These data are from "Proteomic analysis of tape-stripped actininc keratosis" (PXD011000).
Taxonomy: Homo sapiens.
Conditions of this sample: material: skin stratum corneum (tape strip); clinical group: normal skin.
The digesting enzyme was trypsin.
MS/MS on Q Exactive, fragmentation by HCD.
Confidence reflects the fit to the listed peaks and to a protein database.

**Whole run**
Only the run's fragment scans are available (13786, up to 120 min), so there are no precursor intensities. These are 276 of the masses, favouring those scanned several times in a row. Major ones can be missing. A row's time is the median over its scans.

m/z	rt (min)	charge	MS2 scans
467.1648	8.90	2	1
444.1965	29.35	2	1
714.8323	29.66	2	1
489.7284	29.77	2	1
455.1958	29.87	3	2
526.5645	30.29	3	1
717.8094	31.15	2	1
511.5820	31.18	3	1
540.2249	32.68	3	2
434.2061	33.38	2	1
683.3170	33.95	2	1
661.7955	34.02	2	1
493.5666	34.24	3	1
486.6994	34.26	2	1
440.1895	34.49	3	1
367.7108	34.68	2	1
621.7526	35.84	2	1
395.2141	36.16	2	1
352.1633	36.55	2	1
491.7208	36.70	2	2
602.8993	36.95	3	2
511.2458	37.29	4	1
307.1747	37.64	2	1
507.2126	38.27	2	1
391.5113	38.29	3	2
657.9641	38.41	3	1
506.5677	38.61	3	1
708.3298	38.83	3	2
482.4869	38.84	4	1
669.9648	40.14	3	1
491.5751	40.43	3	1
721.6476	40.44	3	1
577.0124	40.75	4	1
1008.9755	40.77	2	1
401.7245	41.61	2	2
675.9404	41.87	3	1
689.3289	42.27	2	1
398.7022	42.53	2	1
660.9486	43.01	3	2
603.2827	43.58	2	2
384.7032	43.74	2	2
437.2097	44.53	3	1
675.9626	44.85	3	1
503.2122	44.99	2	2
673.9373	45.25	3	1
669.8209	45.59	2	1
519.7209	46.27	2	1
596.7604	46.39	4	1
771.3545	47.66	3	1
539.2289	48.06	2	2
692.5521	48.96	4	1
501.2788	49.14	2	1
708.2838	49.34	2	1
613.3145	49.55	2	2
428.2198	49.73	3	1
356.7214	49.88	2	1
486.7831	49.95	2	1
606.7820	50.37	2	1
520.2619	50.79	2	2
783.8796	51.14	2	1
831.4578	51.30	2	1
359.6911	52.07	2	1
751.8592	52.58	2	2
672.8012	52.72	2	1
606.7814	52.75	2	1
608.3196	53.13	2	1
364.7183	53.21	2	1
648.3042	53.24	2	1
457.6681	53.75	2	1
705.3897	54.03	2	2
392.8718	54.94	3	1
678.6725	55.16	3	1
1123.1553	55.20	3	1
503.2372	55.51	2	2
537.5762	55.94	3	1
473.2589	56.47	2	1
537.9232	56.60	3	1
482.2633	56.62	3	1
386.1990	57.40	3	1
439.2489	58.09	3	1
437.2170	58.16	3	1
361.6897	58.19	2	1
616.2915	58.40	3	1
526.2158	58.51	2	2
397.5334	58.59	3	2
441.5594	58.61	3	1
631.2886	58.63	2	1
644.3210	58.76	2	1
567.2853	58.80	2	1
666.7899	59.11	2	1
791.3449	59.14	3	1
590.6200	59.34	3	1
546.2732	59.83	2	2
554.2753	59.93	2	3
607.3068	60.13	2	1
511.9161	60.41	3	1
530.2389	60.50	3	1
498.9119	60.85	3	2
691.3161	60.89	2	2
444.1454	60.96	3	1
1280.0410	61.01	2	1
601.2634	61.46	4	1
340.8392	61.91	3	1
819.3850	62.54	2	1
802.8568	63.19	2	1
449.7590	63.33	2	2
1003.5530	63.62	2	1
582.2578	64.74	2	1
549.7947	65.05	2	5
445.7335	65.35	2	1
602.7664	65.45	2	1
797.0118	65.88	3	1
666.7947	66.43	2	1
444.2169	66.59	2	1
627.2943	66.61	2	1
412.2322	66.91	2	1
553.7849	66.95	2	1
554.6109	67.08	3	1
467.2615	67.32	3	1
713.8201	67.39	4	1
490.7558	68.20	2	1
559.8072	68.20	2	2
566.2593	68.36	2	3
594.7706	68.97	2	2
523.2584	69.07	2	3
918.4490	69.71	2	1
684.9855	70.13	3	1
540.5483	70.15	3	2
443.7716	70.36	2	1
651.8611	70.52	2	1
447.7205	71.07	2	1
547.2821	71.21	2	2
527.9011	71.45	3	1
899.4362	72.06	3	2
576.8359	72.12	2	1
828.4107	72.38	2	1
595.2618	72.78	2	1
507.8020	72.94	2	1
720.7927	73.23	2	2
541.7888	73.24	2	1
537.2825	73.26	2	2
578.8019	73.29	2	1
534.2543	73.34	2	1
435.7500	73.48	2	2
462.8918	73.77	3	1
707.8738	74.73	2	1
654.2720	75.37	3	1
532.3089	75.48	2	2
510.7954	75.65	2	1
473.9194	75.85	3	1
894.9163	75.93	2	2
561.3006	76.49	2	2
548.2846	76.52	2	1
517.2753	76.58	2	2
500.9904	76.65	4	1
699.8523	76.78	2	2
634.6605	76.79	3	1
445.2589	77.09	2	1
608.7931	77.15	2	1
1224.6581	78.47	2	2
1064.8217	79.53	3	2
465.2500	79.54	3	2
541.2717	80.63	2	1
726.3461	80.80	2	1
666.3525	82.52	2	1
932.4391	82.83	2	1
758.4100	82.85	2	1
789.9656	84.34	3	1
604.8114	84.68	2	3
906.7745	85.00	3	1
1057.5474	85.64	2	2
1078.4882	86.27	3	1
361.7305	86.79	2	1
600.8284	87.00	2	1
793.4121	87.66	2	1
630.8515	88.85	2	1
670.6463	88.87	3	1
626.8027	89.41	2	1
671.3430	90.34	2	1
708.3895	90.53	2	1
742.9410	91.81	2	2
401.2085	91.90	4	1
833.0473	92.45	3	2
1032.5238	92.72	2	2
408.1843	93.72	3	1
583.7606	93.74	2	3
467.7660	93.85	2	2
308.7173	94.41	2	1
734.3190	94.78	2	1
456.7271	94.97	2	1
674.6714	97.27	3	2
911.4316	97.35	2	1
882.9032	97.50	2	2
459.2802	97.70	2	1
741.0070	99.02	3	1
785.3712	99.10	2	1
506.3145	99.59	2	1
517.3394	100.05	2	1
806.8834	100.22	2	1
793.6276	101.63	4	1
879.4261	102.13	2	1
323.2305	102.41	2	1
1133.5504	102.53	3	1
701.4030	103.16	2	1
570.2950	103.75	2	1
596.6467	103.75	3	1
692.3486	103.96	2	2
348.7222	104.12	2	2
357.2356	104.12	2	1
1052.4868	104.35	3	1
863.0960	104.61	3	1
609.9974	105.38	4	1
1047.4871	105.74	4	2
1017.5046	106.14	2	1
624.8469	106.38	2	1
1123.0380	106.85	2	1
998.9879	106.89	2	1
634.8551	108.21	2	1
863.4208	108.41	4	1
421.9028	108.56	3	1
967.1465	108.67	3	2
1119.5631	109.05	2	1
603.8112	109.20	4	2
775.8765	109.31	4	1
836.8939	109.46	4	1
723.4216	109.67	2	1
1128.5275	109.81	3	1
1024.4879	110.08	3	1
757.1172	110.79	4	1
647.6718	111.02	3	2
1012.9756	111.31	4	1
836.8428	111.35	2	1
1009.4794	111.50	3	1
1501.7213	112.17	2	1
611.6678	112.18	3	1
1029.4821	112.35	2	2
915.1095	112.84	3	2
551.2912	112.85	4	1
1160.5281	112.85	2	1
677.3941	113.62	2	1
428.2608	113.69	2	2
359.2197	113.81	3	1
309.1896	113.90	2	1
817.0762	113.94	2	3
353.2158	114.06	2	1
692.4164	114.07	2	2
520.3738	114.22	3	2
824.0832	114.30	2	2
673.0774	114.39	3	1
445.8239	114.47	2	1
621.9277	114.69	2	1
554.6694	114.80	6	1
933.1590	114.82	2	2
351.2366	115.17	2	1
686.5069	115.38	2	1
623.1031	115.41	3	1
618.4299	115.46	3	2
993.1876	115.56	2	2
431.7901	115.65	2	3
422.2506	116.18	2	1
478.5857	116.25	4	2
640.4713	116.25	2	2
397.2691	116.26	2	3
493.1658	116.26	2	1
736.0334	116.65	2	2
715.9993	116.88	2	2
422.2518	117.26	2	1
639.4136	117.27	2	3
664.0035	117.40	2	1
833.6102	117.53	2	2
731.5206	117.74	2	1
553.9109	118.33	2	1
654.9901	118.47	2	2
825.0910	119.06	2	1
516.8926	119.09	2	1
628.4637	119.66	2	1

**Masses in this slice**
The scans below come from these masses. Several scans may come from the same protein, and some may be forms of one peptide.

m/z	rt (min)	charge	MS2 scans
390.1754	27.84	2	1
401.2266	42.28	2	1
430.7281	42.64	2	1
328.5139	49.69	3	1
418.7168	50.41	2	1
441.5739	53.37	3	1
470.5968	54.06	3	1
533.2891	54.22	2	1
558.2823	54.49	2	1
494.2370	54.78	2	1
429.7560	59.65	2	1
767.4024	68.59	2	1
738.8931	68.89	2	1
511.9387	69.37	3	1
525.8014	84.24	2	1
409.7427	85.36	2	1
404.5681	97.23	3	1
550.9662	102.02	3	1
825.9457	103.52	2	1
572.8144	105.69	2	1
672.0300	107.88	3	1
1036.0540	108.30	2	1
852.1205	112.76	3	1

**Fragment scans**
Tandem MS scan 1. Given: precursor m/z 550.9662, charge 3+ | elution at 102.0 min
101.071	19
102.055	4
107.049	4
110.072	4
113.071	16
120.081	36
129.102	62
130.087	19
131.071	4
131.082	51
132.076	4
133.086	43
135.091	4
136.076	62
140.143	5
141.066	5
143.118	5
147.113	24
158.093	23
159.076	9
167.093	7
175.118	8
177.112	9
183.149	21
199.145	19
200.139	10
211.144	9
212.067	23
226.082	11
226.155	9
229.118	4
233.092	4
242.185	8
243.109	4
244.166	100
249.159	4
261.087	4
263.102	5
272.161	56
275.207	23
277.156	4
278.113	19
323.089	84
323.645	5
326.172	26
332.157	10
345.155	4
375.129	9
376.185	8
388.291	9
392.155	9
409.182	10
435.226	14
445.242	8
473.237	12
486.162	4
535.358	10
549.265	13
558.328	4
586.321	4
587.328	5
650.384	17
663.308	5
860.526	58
Best hit: (cam)-TLYNNQPIDFLKK
Confidence: probable
Other possibilities: none in contention
Marked peaks: 147.113 -> y1 | 275.207 -> y2 | 388.291 -> y3 | 535.358 -> y4 | 650.384 -> y5 | 860.526 -> y7 | 159.076 -> b1 | 272.161 -> b2 | 435.226 -> b3 | 549.265 -> b4 | 663.308 -> b5 | 129.102 -> y1-H2O | 130.087 -> y1-NH3 | 131.082 -> a1 | 244.166 -> a2 | 183.149 -> int. PI-CO | 211.144 -> int. PI | 229.118 -> int. ID | 242.185 -> int. LK | 243.109 -> int. NQ | 249.159 -> int. LY-CO | 263.102 -> int. DF | 277.156 -> int. LY | 278.113 -> int. YN | 326.172 -> int. PID | 376.185 -> int. IDF | 392.155 -> int. YNN | 473.237 -> int. PIDF | 586.321 -> int. PIDFL | 101.071 -> immonium Q | 120.081 -> immonium F | 136.076 -> immonium Y

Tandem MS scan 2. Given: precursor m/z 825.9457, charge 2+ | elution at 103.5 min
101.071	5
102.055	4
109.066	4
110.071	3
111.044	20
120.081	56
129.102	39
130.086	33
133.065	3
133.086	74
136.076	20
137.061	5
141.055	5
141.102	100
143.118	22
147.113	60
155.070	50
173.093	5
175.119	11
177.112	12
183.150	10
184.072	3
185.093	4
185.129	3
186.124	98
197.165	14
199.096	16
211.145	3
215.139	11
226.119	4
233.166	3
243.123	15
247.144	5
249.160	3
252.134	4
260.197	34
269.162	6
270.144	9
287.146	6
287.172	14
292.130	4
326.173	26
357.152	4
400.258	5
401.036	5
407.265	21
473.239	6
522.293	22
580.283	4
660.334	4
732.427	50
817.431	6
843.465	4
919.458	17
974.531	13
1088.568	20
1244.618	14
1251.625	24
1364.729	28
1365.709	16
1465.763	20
Best hit: (cam)-KTLYNNQPIDFLK
Confidence: likely
Other possibilities: K(cam)TLYNNQPIDFLK - unlikely
Positional isomers that this scan does not fully resolve.
Marked peaks, taking the likeliest candidate: 147.113 -> y1 | 260.197 -> y2 | 407.265 -> y3 | 522.293 -> y4 | 732.427 -> y6 | 974.531 -> y8 | 1088.568 -> y9 | 1251.625 -> y10 | 1364.729 -> y11 | 1465.763 -> y12 | 186.124 -> b1 | 287.172 -> b2 | 400.258 -> b3 | 919.458 -> b7 | 1244.618 -> b10 | 129.102 -> y1-H2O | 130.086 -> y1-NH3 | 843.465 -> y7-NH3 | 269.162 -> b2-H2O | 270.144 -> b2-NH3 | 660.334 -> b5-NH3 | 817.431 -> precursor-NH3^2 | 183.150 -> int. PI-CO | 211.145 -> int. PI | 215.139 -> int. TL | 226.119 -> int. QP | 326.173 -> int. PID | 357.152 -> int. NNQ | 473.239 -> int. PIDF | 101.071 -> immonium Q | 120.081 -> immonium F | 136.076 -> immonium Y

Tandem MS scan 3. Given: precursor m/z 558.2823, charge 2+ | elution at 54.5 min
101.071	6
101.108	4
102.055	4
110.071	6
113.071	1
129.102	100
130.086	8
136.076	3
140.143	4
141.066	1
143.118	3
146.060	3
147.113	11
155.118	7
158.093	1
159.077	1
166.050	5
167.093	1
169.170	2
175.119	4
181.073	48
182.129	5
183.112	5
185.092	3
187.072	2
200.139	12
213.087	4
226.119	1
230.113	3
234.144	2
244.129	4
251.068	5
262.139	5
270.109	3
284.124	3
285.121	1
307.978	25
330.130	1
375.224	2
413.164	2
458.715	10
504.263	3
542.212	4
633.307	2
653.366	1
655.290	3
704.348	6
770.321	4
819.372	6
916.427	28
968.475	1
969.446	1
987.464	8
Best hit: KAPDAEELDK
Confidence: confident
Other possibilities: none in contention
Marked peaks: 147.113 -> y1 | 262.139 -> y2 | 375.224 -> y3 | 504.263 -> y4 | 633.307 -> y5 | 704.348 -> y6 | 819.372 -> y7 | 916.427 -> y8 | 458.715 -> y8^2 | 987.464 -> y9 | 200.139 -> b2 | 969.446 -> b9 | 129.102 -> y1-H2O | 130.086 -> y1-NH3 | 244.129 -> y2-H2O | 182.129 -> b2-H2O | 183.112 -> b2-NH3 | 101.108 -> a1 | 284.124 -> int. APD | 330.130 -> int. AEE | 413.164 -> int. PDAE | 542.212 -> int. PDAEE | 655.290 -> int. PDAEEL | 102.055 -> immonium E

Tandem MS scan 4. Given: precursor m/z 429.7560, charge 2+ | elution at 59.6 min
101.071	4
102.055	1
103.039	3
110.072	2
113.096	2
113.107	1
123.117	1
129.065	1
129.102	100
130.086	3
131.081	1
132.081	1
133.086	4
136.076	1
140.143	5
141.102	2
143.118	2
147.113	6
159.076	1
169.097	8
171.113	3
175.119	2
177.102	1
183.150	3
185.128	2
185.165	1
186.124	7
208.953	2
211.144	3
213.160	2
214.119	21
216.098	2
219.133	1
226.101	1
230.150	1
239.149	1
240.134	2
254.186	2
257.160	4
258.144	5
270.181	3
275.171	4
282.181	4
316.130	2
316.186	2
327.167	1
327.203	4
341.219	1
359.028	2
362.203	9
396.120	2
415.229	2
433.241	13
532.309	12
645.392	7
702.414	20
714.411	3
Best hit: (cam)-VGLVASQK
Confidence: probable
Other possibilities: none in contention
Marked peaks: 147.113 -> y1 | 275.171 -> y2 | 362.203 -> y3 | 433.241 -> y4 | 532.309 -> y5 | 645.392 -> y6 | 702.414 -> y7 | 214.119 -> b2 | 327.203 -> b3 | 130.086 -> y1-NH3 | 257.160 -> y2-H2O | 258.144 -> y2-NH3 | 415.229 -> y4-H2O | 129.102 -> a1 | 186.124 -> a2 | 131.081 -> int. AS-CO | 143.118 -> int. GL-CO | 159.076 -> int. AS | 171.113 -> int. GL | 185.165 -> int. LV-CO | 213.160 -> int. LV | 216.098 -> int. SQ | 270.181 -> int. GLV | 341.219 -> int. GLVA | 101.071 -> immonium Q

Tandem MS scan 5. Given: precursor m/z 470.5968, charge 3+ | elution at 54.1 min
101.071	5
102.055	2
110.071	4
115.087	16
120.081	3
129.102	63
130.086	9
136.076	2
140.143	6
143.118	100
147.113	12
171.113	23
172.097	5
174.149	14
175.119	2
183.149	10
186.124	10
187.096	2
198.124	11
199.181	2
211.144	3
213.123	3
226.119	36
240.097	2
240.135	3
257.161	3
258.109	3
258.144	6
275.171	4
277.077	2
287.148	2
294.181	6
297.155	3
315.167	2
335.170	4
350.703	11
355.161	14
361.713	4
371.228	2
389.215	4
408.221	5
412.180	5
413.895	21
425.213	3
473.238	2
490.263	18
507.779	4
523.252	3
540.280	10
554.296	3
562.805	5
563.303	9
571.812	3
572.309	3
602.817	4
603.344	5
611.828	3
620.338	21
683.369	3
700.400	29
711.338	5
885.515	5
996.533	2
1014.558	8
Best hit: AVPQEGKPITNQK
Confidence: confident
Other possibilities: none in contention
Marked peaks: 147.113 -> y1 | 275.171 -> y2 | 389.215 -> y3 | 490.263 -> y4 | 603.344 -> y5 | 700.400 -> y6 | 350.703 -> y6^2 | 885.515 -> y8 | 1014.558 -> y9 | 507.779 -> y9^2 | 571.812 -> y10^2 | 620.338 -> y11^2 | 413.895 -> y11^3 | 171.113 -> b2 | 129.102 -> y1-H2O | 130.086 -> y1-NH3 | 257.161 -> y2-H2O | 258.144 -> y2-NH3 | 473.238 -> y4-NH3 | 683.369 -> y6-NH3 | 562.805 -> y10-H2O^2 | 563.303 -> y10-NH3^2 | 611.828 -> y11-NH3^2 | 143.118 -> a2 | 183.149 -> int. PI-CO | 186.124 -> int. GK | 198.124 -> int. PQ-CO | 211.144 -> int. PI | 226.119 -> int. PQ | 240.097 -> int. QE-H2O | 258.109 -> int. QE | 297.155 -> int. EGK-H2O | 315.167 -> int. EGK | 355.161 -> int. PQE | 412.180 -> int. PQEG | 540.280 -> int. PQEGK | 554.296 -> int. PITNQ | 101.071 -> immonium Q | 102.055 -> immonium E | 572.309 -> y10^2 13C

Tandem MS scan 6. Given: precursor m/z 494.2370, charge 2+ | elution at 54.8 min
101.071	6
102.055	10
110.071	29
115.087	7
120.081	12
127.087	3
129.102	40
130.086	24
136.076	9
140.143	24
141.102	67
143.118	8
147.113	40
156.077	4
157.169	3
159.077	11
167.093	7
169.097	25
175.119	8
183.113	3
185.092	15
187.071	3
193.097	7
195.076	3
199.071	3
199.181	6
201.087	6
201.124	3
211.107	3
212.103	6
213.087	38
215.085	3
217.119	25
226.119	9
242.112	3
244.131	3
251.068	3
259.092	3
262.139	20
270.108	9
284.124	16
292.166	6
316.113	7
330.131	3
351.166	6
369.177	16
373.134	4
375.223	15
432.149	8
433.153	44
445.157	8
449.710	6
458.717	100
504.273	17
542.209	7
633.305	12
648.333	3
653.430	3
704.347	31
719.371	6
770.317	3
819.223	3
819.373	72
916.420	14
Against scan 3, this peptide measures about 128.09 Da lighter. Recurring here: scan 3's y1, y2, y3, y5, y6, y7, y8 and y8^2.
Best hit: APDAEELDK
Confidence: confident
Other possibilities: none in contention
Marked peaks: 147.113 -> y1 | 262.139 -> y2 | 375.223 -> y3 | 633.305 -> y5 | 704.347 -> y6 | 819.373 -> y7 | 916.420 -> y8 | 458.717 -> y8^2 | 169.097 -> b2 | 284.124 -> b3 | 129.102 -> y1-H2O | 130.086 -> y1-NH3 | 244.131 -> y2-H2O | 449.710 -> y8-H2O^2 | 141.102 -> a2 | 159.077 -> int. DA-CO | 185.092 -> int. PD-CO | 187.071 -> int. DA | 201.087 -> int. AE | 213.087 -> int. PD | 259.092 -> int. EE | 316.113 -> int. DAE | 330.131 -> int. AEE | 445.157 -> int. DAEE | 542.209 -> int. PDAEE | 102.055 -> immonium E

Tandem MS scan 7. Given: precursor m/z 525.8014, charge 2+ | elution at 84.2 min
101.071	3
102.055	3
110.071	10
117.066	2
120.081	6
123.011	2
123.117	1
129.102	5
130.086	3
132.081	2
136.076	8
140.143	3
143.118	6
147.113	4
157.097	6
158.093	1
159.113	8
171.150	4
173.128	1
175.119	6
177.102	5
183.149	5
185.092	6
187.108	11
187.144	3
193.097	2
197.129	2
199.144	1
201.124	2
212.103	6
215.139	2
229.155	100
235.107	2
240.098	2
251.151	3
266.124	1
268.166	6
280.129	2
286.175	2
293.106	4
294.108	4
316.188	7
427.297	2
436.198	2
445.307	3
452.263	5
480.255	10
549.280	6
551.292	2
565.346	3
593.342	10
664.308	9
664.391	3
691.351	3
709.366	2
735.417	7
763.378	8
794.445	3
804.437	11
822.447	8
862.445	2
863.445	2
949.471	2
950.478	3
Best hit: LTQHLAASPL
Confidence: confident
Other possibilities: none in contention
Marked peaks: 229.155 -> y2 | 316.188 -> y3 | 215.139 -> b2 | 480.255 -> b4 | 593.342 -> b5 | 735.417 -> b7 | 822.447 -> b8 | 197.129 -> b2-H2O | 804.437 -> b8-H2O | 187.144 -> a2 | 452.263 -> a4 | 565.346 -> a5 | 157.097 -> int. SP-CO | 185.092 -> int. SP | 251.151 -> int. HL | 266.124 -> int. QH | 101.071 -> immonium Q | 110.071 -> immonium H

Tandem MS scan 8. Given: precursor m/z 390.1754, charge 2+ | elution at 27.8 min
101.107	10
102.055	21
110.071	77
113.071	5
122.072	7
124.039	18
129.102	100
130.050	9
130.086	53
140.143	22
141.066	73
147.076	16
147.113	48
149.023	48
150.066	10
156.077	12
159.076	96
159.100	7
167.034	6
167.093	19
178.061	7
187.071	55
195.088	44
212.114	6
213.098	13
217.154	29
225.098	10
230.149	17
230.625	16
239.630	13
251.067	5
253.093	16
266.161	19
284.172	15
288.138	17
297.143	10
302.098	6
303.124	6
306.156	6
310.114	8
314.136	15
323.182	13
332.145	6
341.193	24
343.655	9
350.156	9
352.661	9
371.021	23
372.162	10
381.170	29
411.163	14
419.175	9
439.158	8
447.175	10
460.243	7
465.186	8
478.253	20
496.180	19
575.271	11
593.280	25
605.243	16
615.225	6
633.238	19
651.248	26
Best hit: GEDHGHK
Confidence: probable
Other possibilities: none in contention
Marked peaks: 147.113 -> y1 | 284.172 -> y2 | 341.193 -> y3 | 478.253 -> y4 | 239.630 -> y4^2 | 593.280 -> y5 | 297.143 -> y5^2 | 187.071 -> b2 | 302.098 -> b3 | 439.158 -> b4 | 496.180 -> b5 | 633.238 -> b6 | 129.102 -> y1-H2O | 130.086 -> y1-NH3 | 266.161 -> y2-H2O | 323.182 -> y3-H2O | 460.243 -> y4-H2O | 575.271 -> y5-H2O | 288.138 -> y5-H2O^2 | 352.661 -> y6-H2O^2 | 615.225 -> b6-H2O | 159.076 -> a2 | 411.163 -> a4 | 605.243 -> a6 | 381.170 -> precursor-H2O^2 | 167.093 -> int. HG-CO | 195.088 -> int. HG | 225.098 -> int. DH-CO | 253.093 -> int. DH | 310.114 -> int. DHG | 332.145 -> int. HGH | 447.175 -> int. DHGH | 101.107 -> immonium K | 102.055 -> immonium E | 110.071 -> immonium H

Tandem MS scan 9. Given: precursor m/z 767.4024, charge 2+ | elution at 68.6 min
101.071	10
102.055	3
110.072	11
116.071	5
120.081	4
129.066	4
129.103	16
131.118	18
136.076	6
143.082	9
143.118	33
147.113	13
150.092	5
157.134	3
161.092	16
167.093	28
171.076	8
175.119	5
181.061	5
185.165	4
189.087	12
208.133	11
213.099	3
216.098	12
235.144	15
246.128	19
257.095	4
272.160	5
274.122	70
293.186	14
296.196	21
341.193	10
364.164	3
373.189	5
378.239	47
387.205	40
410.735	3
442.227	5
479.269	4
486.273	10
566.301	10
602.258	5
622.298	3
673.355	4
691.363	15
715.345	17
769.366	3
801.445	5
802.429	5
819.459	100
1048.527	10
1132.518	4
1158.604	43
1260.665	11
Best hit: IC(cam)LVNDPRPQH(cam)K
Confidence: probable
Other possibilities: none in contention
Marked peaks: 147.113 -> y1 | 341.193 -> y2 | 566.301 -> y4 | 819.459 -> y6 | 1048.527 -> y8 | 274.122 -> b2 | 387.205 -> b3 | 486.273 -> b4 | 715.345 -> b6 | 129.103 -> y1-H2O | 802.429 -> y6-NH3 | 246.128 -> a2 | 373.189 -> int. C(cam)LV | 442.227 -> int. LVND | 479.269 -> int. PRPQ | 673.355 -> int. PRPQH(cam) | 101.071 -> immonium Q | 110.072 -> immonium H

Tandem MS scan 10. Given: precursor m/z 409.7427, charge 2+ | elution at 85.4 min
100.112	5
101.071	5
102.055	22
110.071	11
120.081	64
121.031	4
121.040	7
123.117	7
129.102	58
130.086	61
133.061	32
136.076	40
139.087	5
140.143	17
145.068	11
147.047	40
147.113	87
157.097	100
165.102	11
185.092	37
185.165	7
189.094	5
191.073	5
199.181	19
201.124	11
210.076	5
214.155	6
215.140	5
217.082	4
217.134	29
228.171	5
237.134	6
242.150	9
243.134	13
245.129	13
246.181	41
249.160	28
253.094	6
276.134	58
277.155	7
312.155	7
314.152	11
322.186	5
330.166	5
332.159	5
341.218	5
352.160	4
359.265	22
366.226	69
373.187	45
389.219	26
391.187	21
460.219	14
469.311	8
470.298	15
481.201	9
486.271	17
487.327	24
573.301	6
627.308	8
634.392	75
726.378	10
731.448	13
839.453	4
Best hit: SPFQIVK
Confidence: confident
Other possibilities: none in contention
Marked peaks: 147.113 -> y1 | 246.181 -> y2 | 359.265 -> y3 | 487.327 -> y4 | 634.392 -> y5 | 731.448 -> y6 | 366.226 -> y6^2 | 185.092 -> b2 | 332.159 -> b3 | 460.219 -> b4 | 573.301 -> b5 | 129.102 -> y1-H2O | 130.086 -> y1-NH3 | 228.171 -> y2-H2O | 469.311 -> y4-H2O | 470.298 -> y4-NH3 | 314.152 -> b3-H2O | 157.097 -> a2 | 214.155 -> int. QI-CO | 217.134 -> int. PF-CO | 242.150 -> int. QI | 245.129 -> int. PF | 276.134 -> int. FQ | 341.218 -> int. QIV | 373.187 -> int. PFQ | 389.219 -> int. FQI | 486.271 -> int. PFQI | 101.071 -> immonium Q | 120.081 -> immonium F

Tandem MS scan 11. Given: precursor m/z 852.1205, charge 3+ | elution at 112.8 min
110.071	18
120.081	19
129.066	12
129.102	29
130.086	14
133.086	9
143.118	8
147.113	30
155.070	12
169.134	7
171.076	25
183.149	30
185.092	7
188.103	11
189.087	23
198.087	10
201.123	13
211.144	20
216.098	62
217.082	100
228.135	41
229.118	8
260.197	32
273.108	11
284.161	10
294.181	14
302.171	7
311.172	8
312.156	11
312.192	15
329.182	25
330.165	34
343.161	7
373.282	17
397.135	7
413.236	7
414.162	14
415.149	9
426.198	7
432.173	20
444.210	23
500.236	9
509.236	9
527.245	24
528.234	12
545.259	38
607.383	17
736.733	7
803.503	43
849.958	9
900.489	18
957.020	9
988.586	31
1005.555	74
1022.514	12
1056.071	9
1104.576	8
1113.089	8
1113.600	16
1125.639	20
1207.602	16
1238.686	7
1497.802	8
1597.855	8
Best hit: TDINTPLTTTSGNLHGQPVSFLLK
Confidence: confident
Other possibilities: none in contention
Marked peaks: 147.113 -> y1 | 260.197 -> y2 | 373.282 -> y3 | 607.383 -> y5 | 803.503 -> y7 | 988.586 -> y9 | 1125.639 -> y10 | 1597.855 -> y15 | 849.958 -> y16^2 | 900.489 -> y17^2 | 957.020 -> y18^2 | 1005.555 -> y19^2 | 1056.071 -> y20^2 | 1113.089 -> y21^2 | 217.082 -> b2 | 330.165 -> b3 | 444.210 -> b4 | 545.259 -> b5 | 129.102 -> y1-H2O | 130.086 -> y1-NH3 | 1104.576 -> y21-NH3^2 | 312.156 -> b3-H2O | 426.198 -> b4-H2O | 527.245 -> b5-H2O | 528.234 -> b5-NH3 | 189.087 -> a2 | 302.171 -> a3 | 183.149 -> int. PL-CO | 188.103 -> int. NT-CO | 198.087 -> int. NT-H2O | 201.123 -> int. DI-CO | 211.144 -> int. PL | 216.098 -> int. NT | 228.135 -> int. IN | 229.118 -> int. DI | 284.161 -> int. PVS | 294.181 -> int. TPL-H2O | 311.172 -> int. INT-H2O | 312.192 -> int. TPL | 329.182 -> int. INT | 343.161 -> int. DIN | 413.236 -> int. TPLT | 110.071 -> immonium H | 120.081 -> immonium F | 1113.600 -> y21^2 13C

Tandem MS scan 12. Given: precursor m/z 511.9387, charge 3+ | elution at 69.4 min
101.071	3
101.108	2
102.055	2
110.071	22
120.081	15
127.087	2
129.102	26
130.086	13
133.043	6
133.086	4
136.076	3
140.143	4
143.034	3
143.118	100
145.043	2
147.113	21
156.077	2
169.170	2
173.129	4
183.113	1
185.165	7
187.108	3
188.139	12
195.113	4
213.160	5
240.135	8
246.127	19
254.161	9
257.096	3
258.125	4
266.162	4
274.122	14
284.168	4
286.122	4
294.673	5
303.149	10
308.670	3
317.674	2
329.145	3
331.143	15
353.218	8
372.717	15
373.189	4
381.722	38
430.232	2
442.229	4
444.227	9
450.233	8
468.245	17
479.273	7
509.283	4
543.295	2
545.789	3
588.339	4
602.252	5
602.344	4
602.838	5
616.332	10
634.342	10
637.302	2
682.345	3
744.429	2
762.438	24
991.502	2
Best hit: (cam)-IC(cam)LVNDPRPQHK
Confidence: probable
Other possibilities: none in contention
Marked peaks: 147.113 -> y1 | 284.168 -> y2 | 509.283 -> y4 | 762.438 -> y6 | 381.722 -> y6^2 | 991.502 -> y8 | 545.789 -> y9^2 | 682.345 -> y11^2 | 331.143 -> b2 | 444.227 -> b3 | 543.295 -> b4 | 129.102 -> y1-H2O | 130.086 -> y1-NH3 | 266.162 -> y2-H2O | 430.232 -> y7-H2O^2 | 143.118 -> a1 | 303.149 -> a2 | 185.165 -> int. LV-CO | 213.160 -> int. LV | 246.127 -> int. C(cam)L-CO | 254.161 -> int. PR | 274.122 -> int. C(cam)L | 329.145 -> int. VND | 373.189 -> int. C(cam)LV | 442.229 -> int. LVND | 479.273 -> int. PRPQ | 616.332 -> int. PRPQH | 101.071 -> immonium Q | 101.108 -> immonium K | 110.071 -> immonium H | 133.043 -> immonium C(cam)

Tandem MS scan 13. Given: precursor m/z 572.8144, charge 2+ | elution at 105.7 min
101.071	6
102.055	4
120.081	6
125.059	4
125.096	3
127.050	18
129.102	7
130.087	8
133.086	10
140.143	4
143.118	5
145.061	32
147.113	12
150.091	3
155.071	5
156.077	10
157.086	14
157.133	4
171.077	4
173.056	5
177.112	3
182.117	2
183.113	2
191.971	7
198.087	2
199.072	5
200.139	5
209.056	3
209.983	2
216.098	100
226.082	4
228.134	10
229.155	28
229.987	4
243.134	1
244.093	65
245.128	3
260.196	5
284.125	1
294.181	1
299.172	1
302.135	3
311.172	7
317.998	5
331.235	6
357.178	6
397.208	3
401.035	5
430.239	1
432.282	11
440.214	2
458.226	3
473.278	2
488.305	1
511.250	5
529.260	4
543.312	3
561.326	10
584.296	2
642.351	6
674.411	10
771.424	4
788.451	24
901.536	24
Best hit: (cam)-DALNIETAIK
Confidence: probable
Other possibilities: D(cam)ALNIETAIK - unlikely
Positional isomers that this scan does not fully resolve.
Marked peaks, taking the likeliest candidate: 147.113 -> y1 | 260.196 -> y2 | 331.235 -> y3 | 432.282 -> y4 | 561.326 -> y5 | 674.411 -> y6 | 788.451 -> y7 | 901.536 -> y8 | 173.056 -> b1 | 244.093 -> b2 | 357.178 -> b3 | 584.296 -> b5 | 129.102 -> y1-H2O | 130.087 -> y1-NH3 | 543.312 -> y5-H2O | 771.424 -> y7-NH3 | 226.082 -> b2-H2O | 145.061 -> a1 | 216.098 -> a2 | 200.139 -> int. LN-CO | 228.134 -> int. LN | 243.134 -> int. IE | 284.125 -> int. ETA-H2O | 299.172 -> int. ALN | 302.135 -> int. ETA | 458.226 -> int. NIET | 102.055 -> immonium E

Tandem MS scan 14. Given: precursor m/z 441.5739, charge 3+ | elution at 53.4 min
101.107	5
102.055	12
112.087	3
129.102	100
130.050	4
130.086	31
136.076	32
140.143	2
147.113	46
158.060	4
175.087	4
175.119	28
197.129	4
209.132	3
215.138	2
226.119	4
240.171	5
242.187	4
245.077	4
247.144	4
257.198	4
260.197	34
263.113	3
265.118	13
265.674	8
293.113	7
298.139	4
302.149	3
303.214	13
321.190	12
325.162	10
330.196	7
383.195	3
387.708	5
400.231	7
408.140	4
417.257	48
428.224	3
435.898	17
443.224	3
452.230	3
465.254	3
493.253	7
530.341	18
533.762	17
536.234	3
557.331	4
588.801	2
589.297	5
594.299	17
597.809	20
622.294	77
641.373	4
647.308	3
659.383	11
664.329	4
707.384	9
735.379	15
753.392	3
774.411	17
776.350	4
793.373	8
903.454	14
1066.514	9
Best hit: QCRIYELRNK
Confidence: possible
Other possibilities: none in contention
Marked peaks: 147.113 -> y1 | 417.257 -> y3 | 209.132 -> y3^2 | 530.341 -> y4 | 265.674 -> y4^2 | 659.383 -> y5 | 330.196 -> y5^2 | 664.329 -> b5 | 793.373 -> b6 | 588.801 -> b9^2 | 129.102 -> y1-H2O | 130.086 -> y1-NH3 | 400.231 -> y3-NH3 | 641.373 -> y5-H2O | 321.190 -> y5-H2O^2 | 435.898 -> precursor-NH3^3 | 101.107 -> immonium K | 102.055 -> immonium E | 112.087 -> immonium R-NH3 | 136.076 -> immonium Y

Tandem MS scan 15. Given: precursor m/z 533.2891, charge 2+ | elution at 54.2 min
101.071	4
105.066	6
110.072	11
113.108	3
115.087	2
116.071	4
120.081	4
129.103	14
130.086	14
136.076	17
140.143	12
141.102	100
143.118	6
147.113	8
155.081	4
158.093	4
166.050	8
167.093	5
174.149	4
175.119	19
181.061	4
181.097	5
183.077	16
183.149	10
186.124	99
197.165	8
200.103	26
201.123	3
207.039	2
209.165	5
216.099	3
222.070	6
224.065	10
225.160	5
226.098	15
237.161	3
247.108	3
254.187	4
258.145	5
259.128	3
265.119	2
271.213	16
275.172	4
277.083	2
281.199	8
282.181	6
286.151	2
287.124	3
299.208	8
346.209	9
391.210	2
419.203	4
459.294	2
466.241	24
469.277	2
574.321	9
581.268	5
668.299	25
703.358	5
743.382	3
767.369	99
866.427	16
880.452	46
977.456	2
Best hit: (cam)-KIVSDYQR
Confidence: likely
Other possibilities: K(cam)IVSDYQR - unlikely
Positional isomers that this scan does not fully resolve.
Marked peaks, taking the likeliest candidate: 175.119 -> y1 | 466.241 -> y3 | 581.268 -> y4 | 668.299 -> y5 | 767.369 -> y6 | 880.452 -> y7 | 186.124 -> b1 | 299.208 -> b2 | 158.093 -> y1-NH3 | 286.151 -> y2-NH3 | 281.199 -> b2-H2O | 282.181 -> b2-NH3 | 271.213 -> a2 | 101.071 -> immonium Q | 136.076 -> immonium Y

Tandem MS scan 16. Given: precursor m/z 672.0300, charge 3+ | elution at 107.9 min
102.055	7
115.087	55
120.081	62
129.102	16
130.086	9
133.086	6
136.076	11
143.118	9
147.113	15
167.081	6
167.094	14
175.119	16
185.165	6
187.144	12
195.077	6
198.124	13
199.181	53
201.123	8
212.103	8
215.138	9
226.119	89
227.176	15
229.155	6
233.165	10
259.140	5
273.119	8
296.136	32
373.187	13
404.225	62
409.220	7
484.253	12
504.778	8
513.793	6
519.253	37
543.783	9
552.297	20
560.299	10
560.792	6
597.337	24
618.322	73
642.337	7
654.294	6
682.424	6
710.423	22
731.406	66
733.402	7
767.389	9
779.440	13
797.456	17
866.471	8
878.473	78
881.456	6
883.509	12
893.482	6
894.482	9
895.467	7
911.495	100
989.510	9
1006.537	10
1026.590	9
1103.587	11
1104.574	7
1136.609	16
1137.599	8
Best hit: RPTELLSNPQFIVDGATR
Confidence: confident
Other possibilities: none in contention
Marked peaks: 175.119 -> y1 | 404.225 -> y4 | 519.253 -> y5 | 618.322 -> y6 | 731.406 -> y7 | 878.473 -> y8 | 1006.537 -> y9 | 1103.587 -> y10 | 552.297 -> y10^2 | 484.253 -> b4 | 597.337 -> b5 | 710.423 -> b6 | 797.456 -> b7 | 911.495 -> b8 | 504.778 -> b9^2 | 1136.609 -> b10 | 642.337 -> b11^2 | 259.140 -> y2-NH3 | 989.510 -> y9-NH3 | 543.783 -> y10-NH3^2 | 779.440 -> b7-H2O | 893.482 -> b8-H2O | 560.299 -> b10-NH3^2 | 682.424 -> a6 | 198.124 -> int. PQ-CO | 199.181 -> int. LL-CO | 201.123 -> int. LS | 212.103 -> int. NP | 226.119 -> int. PQ | 227.176 -> int. LL | 373.187 -> int. PQF | 102.055 -> immonium E | 120.081 -> immonium F

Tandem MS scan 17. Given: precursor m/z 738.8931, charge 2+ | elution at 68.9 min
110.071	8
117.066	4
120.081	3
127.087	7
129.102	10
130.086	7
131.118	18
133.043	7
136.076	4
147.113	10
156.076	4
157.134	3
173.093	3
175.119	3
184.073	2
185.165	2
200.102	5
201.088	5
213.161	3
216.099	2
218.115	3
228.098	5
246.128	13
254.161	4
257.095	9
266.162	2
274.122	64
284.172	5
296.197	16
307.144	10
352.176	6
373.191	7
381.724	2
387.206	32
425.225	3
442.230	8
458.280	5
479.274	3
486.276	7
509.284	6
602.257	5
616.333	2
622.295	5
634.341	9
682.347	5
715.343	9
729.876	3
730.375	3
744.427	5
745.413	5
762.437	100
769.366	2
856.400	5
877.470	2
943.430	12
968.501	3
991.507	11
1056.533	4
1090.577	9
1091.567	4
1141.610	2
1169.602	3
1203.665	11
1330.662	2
Relative to scan 9, the neutral mass is about 57.02 Da lighter. Shared peaks include scan 9's b2, b3, b4, b6 and y1. Shifted by that mass: scan 9's y2 to 284.172, y4 to 509.284, y6 to 762.437, y8 to 991.507.
Best hit: IC(cam)LVNDPRPQHK
Confidence: confident
Other possibilities: none in contention
Marked peaks: 147.113 -> y1 | 284.172 -> y2 | 509.284 -> y4 | 762.437 -> y6 | 381.724 -> y6^2 | 877.470 -> y7 | 991.507 -> y8 | 1090.577 -> y9 | 1203.665 -> y10 | 682.347 -> y11^2 | 274.122 -> b2 | 387.206 -> b3 | 486.276 -> b4 | 715.343 -> b6 | 968.501 -> b8 | 1330.662 -> b11 | 129.102 -> y1-H2O | 130.086 -> y1-NH3 | 266.162 -> y2-H2O | 745.413 -> y6-NH3 | 246.128 -> a2 | 458.280 -> a4 | 730.375 -> precursor-NH3^2 | 185.165 -> int. LV-CO | 213.161 -> int. LV | 254.161 -> int. PR | 373.191 -> int. C(cam)LV | 442.230 -> int. LVND | 479.274 -> int. PRPQ | 616.333 -> int. PRPQH | 110.071 -> immonium H | 133.043 -> immonium C(cam)

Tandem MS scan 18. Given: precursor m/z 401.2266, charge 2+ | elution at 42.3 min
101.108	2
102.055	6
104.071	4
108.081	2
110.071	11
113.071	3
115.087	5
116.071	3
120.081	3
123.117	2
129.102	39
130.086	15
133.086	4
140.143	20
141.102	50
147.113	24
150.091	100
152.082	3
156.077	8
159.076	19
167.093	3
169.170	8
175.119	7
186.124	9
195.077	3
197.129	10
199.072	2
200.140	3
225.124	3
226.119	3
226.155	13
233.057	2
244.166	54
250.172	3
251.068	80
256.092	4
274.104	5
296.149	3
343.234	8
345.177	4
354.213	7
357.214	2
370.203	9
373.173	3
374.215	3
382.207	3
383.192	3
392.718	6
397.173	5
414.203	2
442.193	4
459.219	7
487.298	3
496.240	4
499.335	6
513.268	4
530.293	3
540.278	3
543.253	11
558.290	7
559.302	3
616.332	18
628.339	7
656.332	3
Best hit: (cam)-KGTDVPK
Confidence: likely
Other possibilities: none in contention
Marked peaks: 147.113 -> y1 | 244.166 -> y2 | 343.234 -> y3 | 616.332 -> y6 | 186.124 -> b1 | 459.219 -> b4 | 558.290 -> b5 | 129.102 -> y1-H2O | 130.086 -> y1-NH3 | 226.155 -> y2-H2O | 226.119 -> b2-NH3 | 442.193 -> b4-NH3 | 540.278 -> b5-H2O | 530.293 -> a5 | 392.718 -> precursor-NH3^2 | 256.092 -> int. GTD-H2O | 274.104 -> int. GTD | 373.173 -> int. GTDV | 101.108 -> immonium K

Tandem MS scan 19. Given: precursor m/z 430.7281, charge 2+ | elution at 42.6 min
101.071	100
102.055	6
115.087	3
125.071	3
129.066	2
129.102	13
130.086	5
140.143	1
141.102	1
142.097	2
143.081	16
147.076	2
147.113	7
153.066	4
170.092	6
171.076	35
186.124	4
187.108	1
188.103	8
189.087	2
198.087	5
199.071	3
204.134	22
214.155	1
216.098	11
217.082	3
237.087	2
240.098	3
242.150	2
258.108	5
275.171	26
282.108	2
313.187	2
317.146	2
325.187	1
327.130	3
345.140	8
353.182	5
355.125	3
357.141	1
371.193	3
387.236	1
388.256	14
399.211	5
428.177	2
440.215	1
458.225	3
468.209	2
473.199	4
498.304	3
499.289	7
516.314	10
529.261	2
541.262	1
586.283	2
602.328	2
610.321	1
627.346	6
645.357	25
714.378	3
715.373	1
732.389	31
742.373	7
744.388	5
Best hit: (cam)-ASEQLAGK
Confidence: probable
Other possibilities: none in contention
Marked peaks: 147.113 -> y1 | 204.134 -> y2 | 275.171 -> y3 | 388.256 -> y4 | 516.314 -> y5 | 645.357 -> y6 | 732.389 -> y7 | 129.066 -> b1 | 216.098 -> b2 | 345.140 -> b3 | 473.199 -> b4 | 586.283 -> b5 | 129.102 -> y1-H2O | 130.086 -> y1-NH3 | 186.124 -> y2-H2O | 187.108 -> y2-NH3 | 499.289 -> y5-NH3 | 627.346 -> y6-H2O | 714.378 -> y7-H2O | 198.087 -> b2-H2O | 327.130 -> b3-H2O | 101.071 -> a1 | 188.103 -> a2 | 317.146 -> a3 | 189.087 -> int. SE-CO | 199.071 -> int. SE-H2O | 214.155 -> int. QL-CO | 217.082 -> int. SE | 240.098 -> int. EQ-H2O | 242.150 -> int. QL | 258.108 -> int. EQ | 313.187 -> int. QLA | 353.182 -> int. EQL-H2O | 371.193 -> int. EQL | 458.225 -> int. SEQL | 102.055 -> immonium E

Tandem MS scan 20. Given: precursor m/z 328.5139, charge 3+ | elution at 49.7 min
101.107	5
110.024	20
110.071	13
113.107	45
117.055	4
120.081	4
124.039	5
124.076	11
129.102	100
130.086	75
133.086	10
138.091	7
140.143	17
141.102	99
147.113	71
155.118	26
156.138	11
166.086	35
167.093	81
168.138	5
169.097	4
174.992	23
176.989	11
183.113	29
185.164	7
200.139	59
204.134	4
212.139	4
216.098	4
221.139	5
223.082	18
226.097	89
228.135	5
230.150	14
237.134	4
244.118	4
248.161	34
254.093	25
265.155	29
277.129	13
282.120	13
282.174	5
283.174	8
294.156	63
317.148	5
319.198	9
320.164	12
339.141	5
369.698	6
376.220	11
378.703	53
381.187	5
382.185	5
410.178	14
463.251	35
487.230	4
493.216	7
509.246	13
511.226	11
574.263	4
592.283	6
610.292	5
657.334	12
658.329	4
Best hit: NLVH(cam)SGATK
Confidence: probable
Other possibilities: none in contention
Marked peaks: 147.113 -> y1 | 248.161 -> y2 | 319.198 -> y3 | 376.220 -> y4 | 463.251 -> y5 | 657.334 -> y6 | 378.703 -> y7^2 | 228.135 -> b2 | 129.102 -> y1-H2O | 130.086 -> y1-NH3 | 230.150 -> y2-H2O | 320.164 -> y6-H2O^2 | 369.698 -> y7-H2O^2 | 200.139 -> a2 | 216.098 -> int. SGA | 317.148 -> int. SGAT | 339.141 -> int. H(cam)SG | 381.187 -> int. VH(cam)S | 410.178 -> int. H(cam)SGA | 101.107 -> immonium K | 110.071 -> immonium H

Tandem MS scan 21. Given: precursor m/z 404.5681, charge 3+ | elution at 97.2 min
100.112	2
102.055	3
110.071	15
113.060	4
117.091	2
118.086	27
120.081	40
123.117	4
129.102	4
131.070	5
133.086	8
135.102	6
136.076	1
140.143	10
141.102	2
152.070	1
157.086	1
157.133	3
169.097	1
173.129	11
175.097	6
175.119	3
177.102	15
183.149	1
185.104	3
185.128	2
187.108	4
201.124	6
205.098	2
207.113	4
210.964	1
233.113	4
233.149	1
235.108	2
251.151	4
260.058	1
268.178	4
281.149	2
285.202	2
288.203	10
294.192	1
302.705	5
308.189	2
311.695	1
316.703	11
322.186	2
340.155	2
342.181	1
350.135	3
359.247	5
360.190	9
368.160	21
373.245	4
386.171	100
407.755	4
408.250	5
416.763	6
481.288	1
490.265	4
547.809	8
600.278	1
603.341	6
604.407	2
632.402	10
Best hit: KRPIHLSFDV
Confidence: confident
Other possibilities: none in contention
Marked peaks: 118.086 -> y1 | 233.113 -> y2 | 285.202 -> b2 | 632.402 -> b5 | 316.703 -> b5^2 | 373.245 -> b6^2 | 416.763 -> b7^2 | 547.809 -> b9^2 | 268.178 -> b2-NH3 | 308.189 -> b5-NH3^2 | 407.755 -> b7-H2O^2 | 408.250 -> b7-NH3^2 | 481.288 -> b8-H2O^2 | 604.407 -> a5 | 350.135 -> int. SFD | 110.071 -> immonium H | 120.081 -> immonium F

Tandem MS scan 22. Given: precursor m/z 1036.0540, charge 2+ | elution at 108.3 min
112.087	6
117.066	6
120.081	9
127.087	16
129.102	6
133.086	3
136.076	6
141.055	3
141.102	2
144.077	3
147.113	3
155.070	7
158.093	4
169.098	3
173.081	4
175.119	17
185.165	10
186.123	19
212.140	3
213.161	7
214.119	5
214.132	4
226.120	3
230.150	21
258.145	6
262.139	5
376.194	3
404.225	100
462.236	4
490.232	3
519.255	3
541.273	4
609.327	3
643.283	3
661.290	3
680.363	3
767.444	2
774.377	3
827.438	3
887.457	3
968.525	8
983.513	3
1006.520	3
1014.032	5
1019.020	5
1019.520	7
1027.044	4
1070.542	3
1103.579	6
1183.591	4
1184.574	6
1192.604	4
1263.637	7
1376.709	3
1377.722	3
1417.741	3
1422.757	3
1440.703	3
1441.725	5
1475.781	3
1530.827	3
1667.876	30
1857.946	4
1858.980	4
Against scan 16, this peptide measures about 57.03 Da heavier. The peaks in common include scan 16's y1, y4, y5, y9 and y10. Moved by the same mass: scan 16's b4 to 541.273, b6 to 767.444, b8 to 968.525.
Best hit: (cam)-RPTELLSNPQFIVDGATR
Confidence: probable
Other possibilities: none in contention
Marked peaks: 175.119 -> y1 | 404.225 -> y4 | 519.255 -> y5 | 1006.520 -> y9 | 1103.579 -> y10 | 609.327 -> y11^2 | 1417.741 -> y13 | 1530.827 -> y14 | 1857.946 -> y17 | 214.132 -> b1 | 541.273 -> b4 | 767.444 -> b6 | 968.525 -> b8 | 1667.876 -> b14 | 158.093 -> y1-NH3 | 1027.044 -> precursor-H2O^2 | 185.165 -> int. IV-CO | 213.161 -> int. IV | 226.120 -> int. PQ | 112.087 -> immonium R-NH3 | 120.081 -> immonium F

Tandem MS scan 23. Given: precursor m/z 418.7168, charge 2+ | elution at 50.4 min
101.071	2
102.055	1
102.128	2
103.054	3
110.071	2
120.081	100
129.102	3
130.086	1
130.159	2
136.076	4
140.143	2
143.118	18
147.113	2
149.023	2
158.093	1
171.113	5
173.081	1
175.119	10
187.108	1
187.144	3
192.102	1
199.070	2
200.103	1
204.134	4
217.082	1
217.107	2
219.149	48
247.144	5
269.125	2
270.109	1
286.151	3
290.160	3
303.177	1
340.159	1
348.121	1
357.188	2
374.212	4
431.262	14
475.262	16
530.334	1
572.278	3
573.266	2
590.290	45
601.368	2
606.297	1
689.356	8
Best hit: FVDTAQR
Confidence: confident
Other possibilities: none in contention
Marked peaks: 175.119 -> y1 | 303.177 -> y2 | 374.212 -> y3 | 475.262 -> y4 | 590.290 -> y5 | 689.356 -> y6 | 247.144 -> b2 | 158.093 -> y1-NH3 | 286.151 -> y2-NH3 | 357.188 -> y3-NH3 | 572.278 -> y5-H2O | 573.266 -> y5-NH3 | 219.149 -> a2 | 199.070 -> int. DT-H2O | 200.103 -> int. AQ | 217.082 -> int. DT | 101.071 -> immonium Q | 120.081 -> immonium F

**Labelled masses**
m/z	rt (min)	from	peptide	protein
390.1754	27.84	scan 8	GEDHGHK	BLMH
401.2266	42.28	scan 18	(cam)-KGTDVPK (uncertain)	ANXA2 (or a close relative), if the peptide is right
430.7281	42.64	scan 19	(cam)-ASEQLAGK	ARG1
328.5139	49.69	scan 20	NLVH(cam)SGATK	BLMH
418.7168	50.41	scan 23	FVDTAQR	BLMH
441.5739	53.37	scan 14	QCRIYELRNK (only a guess)	PSMB5, if the peptide is right
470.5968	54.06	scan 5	AVPQEGKPITNQK	BLMH
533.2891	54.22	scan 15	(cam)-KIVSDYQR (site uncertain)	CPA4
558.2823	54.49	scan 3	KAPDAEELDK	CPA4
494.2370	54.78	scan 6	APDAEELDK	CPA4
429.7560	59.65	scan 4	(cam)-VGLVASQK	GBA1
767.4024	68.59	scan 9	IC(cam)LVNDPRPQH(cam)K	BLMH
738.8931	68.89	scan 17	IC(cam)LVNDPRPQHK	BLMH
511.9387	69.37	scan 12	(cam)-IC(cam)LVNDPRPQHK	BLMH
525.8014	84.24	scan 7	LTQHLAASPL	STS
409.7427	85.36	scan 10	SPFQIVK	ARG1
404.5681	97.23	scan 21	KRPIHLSFDV	ARG1
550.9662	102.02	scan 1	(cam)-TLYNNQPIDFLKK	BLMH
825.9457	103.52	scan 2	(cam)-KTLYNNQPIDFLK (site uncertain)	BLMH
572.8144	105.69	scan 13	(cam)-DALNIETAIK (site uncertain)	ANXA2 (or a close relative)
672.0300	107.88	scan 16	RPTELLSNPQFIVDGATR	CAPN1
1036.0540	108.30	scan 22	(cam)-RPTELLSNPQFIVDGATR	CAPN1
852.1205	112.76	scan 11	TDINTPLTTTSGNLHGQPVSFLLK	ARG1

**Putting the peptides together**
- Scans 1, 2, 5, 8, 9, 12, 17, 20 and 23: 7 peptides of Bleomycin hydrolase (BLMH, Q13867). These scans cover residues 56-68, 118-124, 194-202, 268-279, 297-310 and 399-405 of its 455 residues.
- Scans 3, 6 and 15: 3 peptides of Carboxypeptidase A4 (CPA4, Q9UI42). These scans cover residues 197-204 and 324-333 of its 421 residues.
- Scans 10, 11, 19 and 21: 4 peptides of Arginase-1 (ARG1, P05089). These scans cover residues 62-68, 76-83, 127-150 and 224-233 of its 322 residues.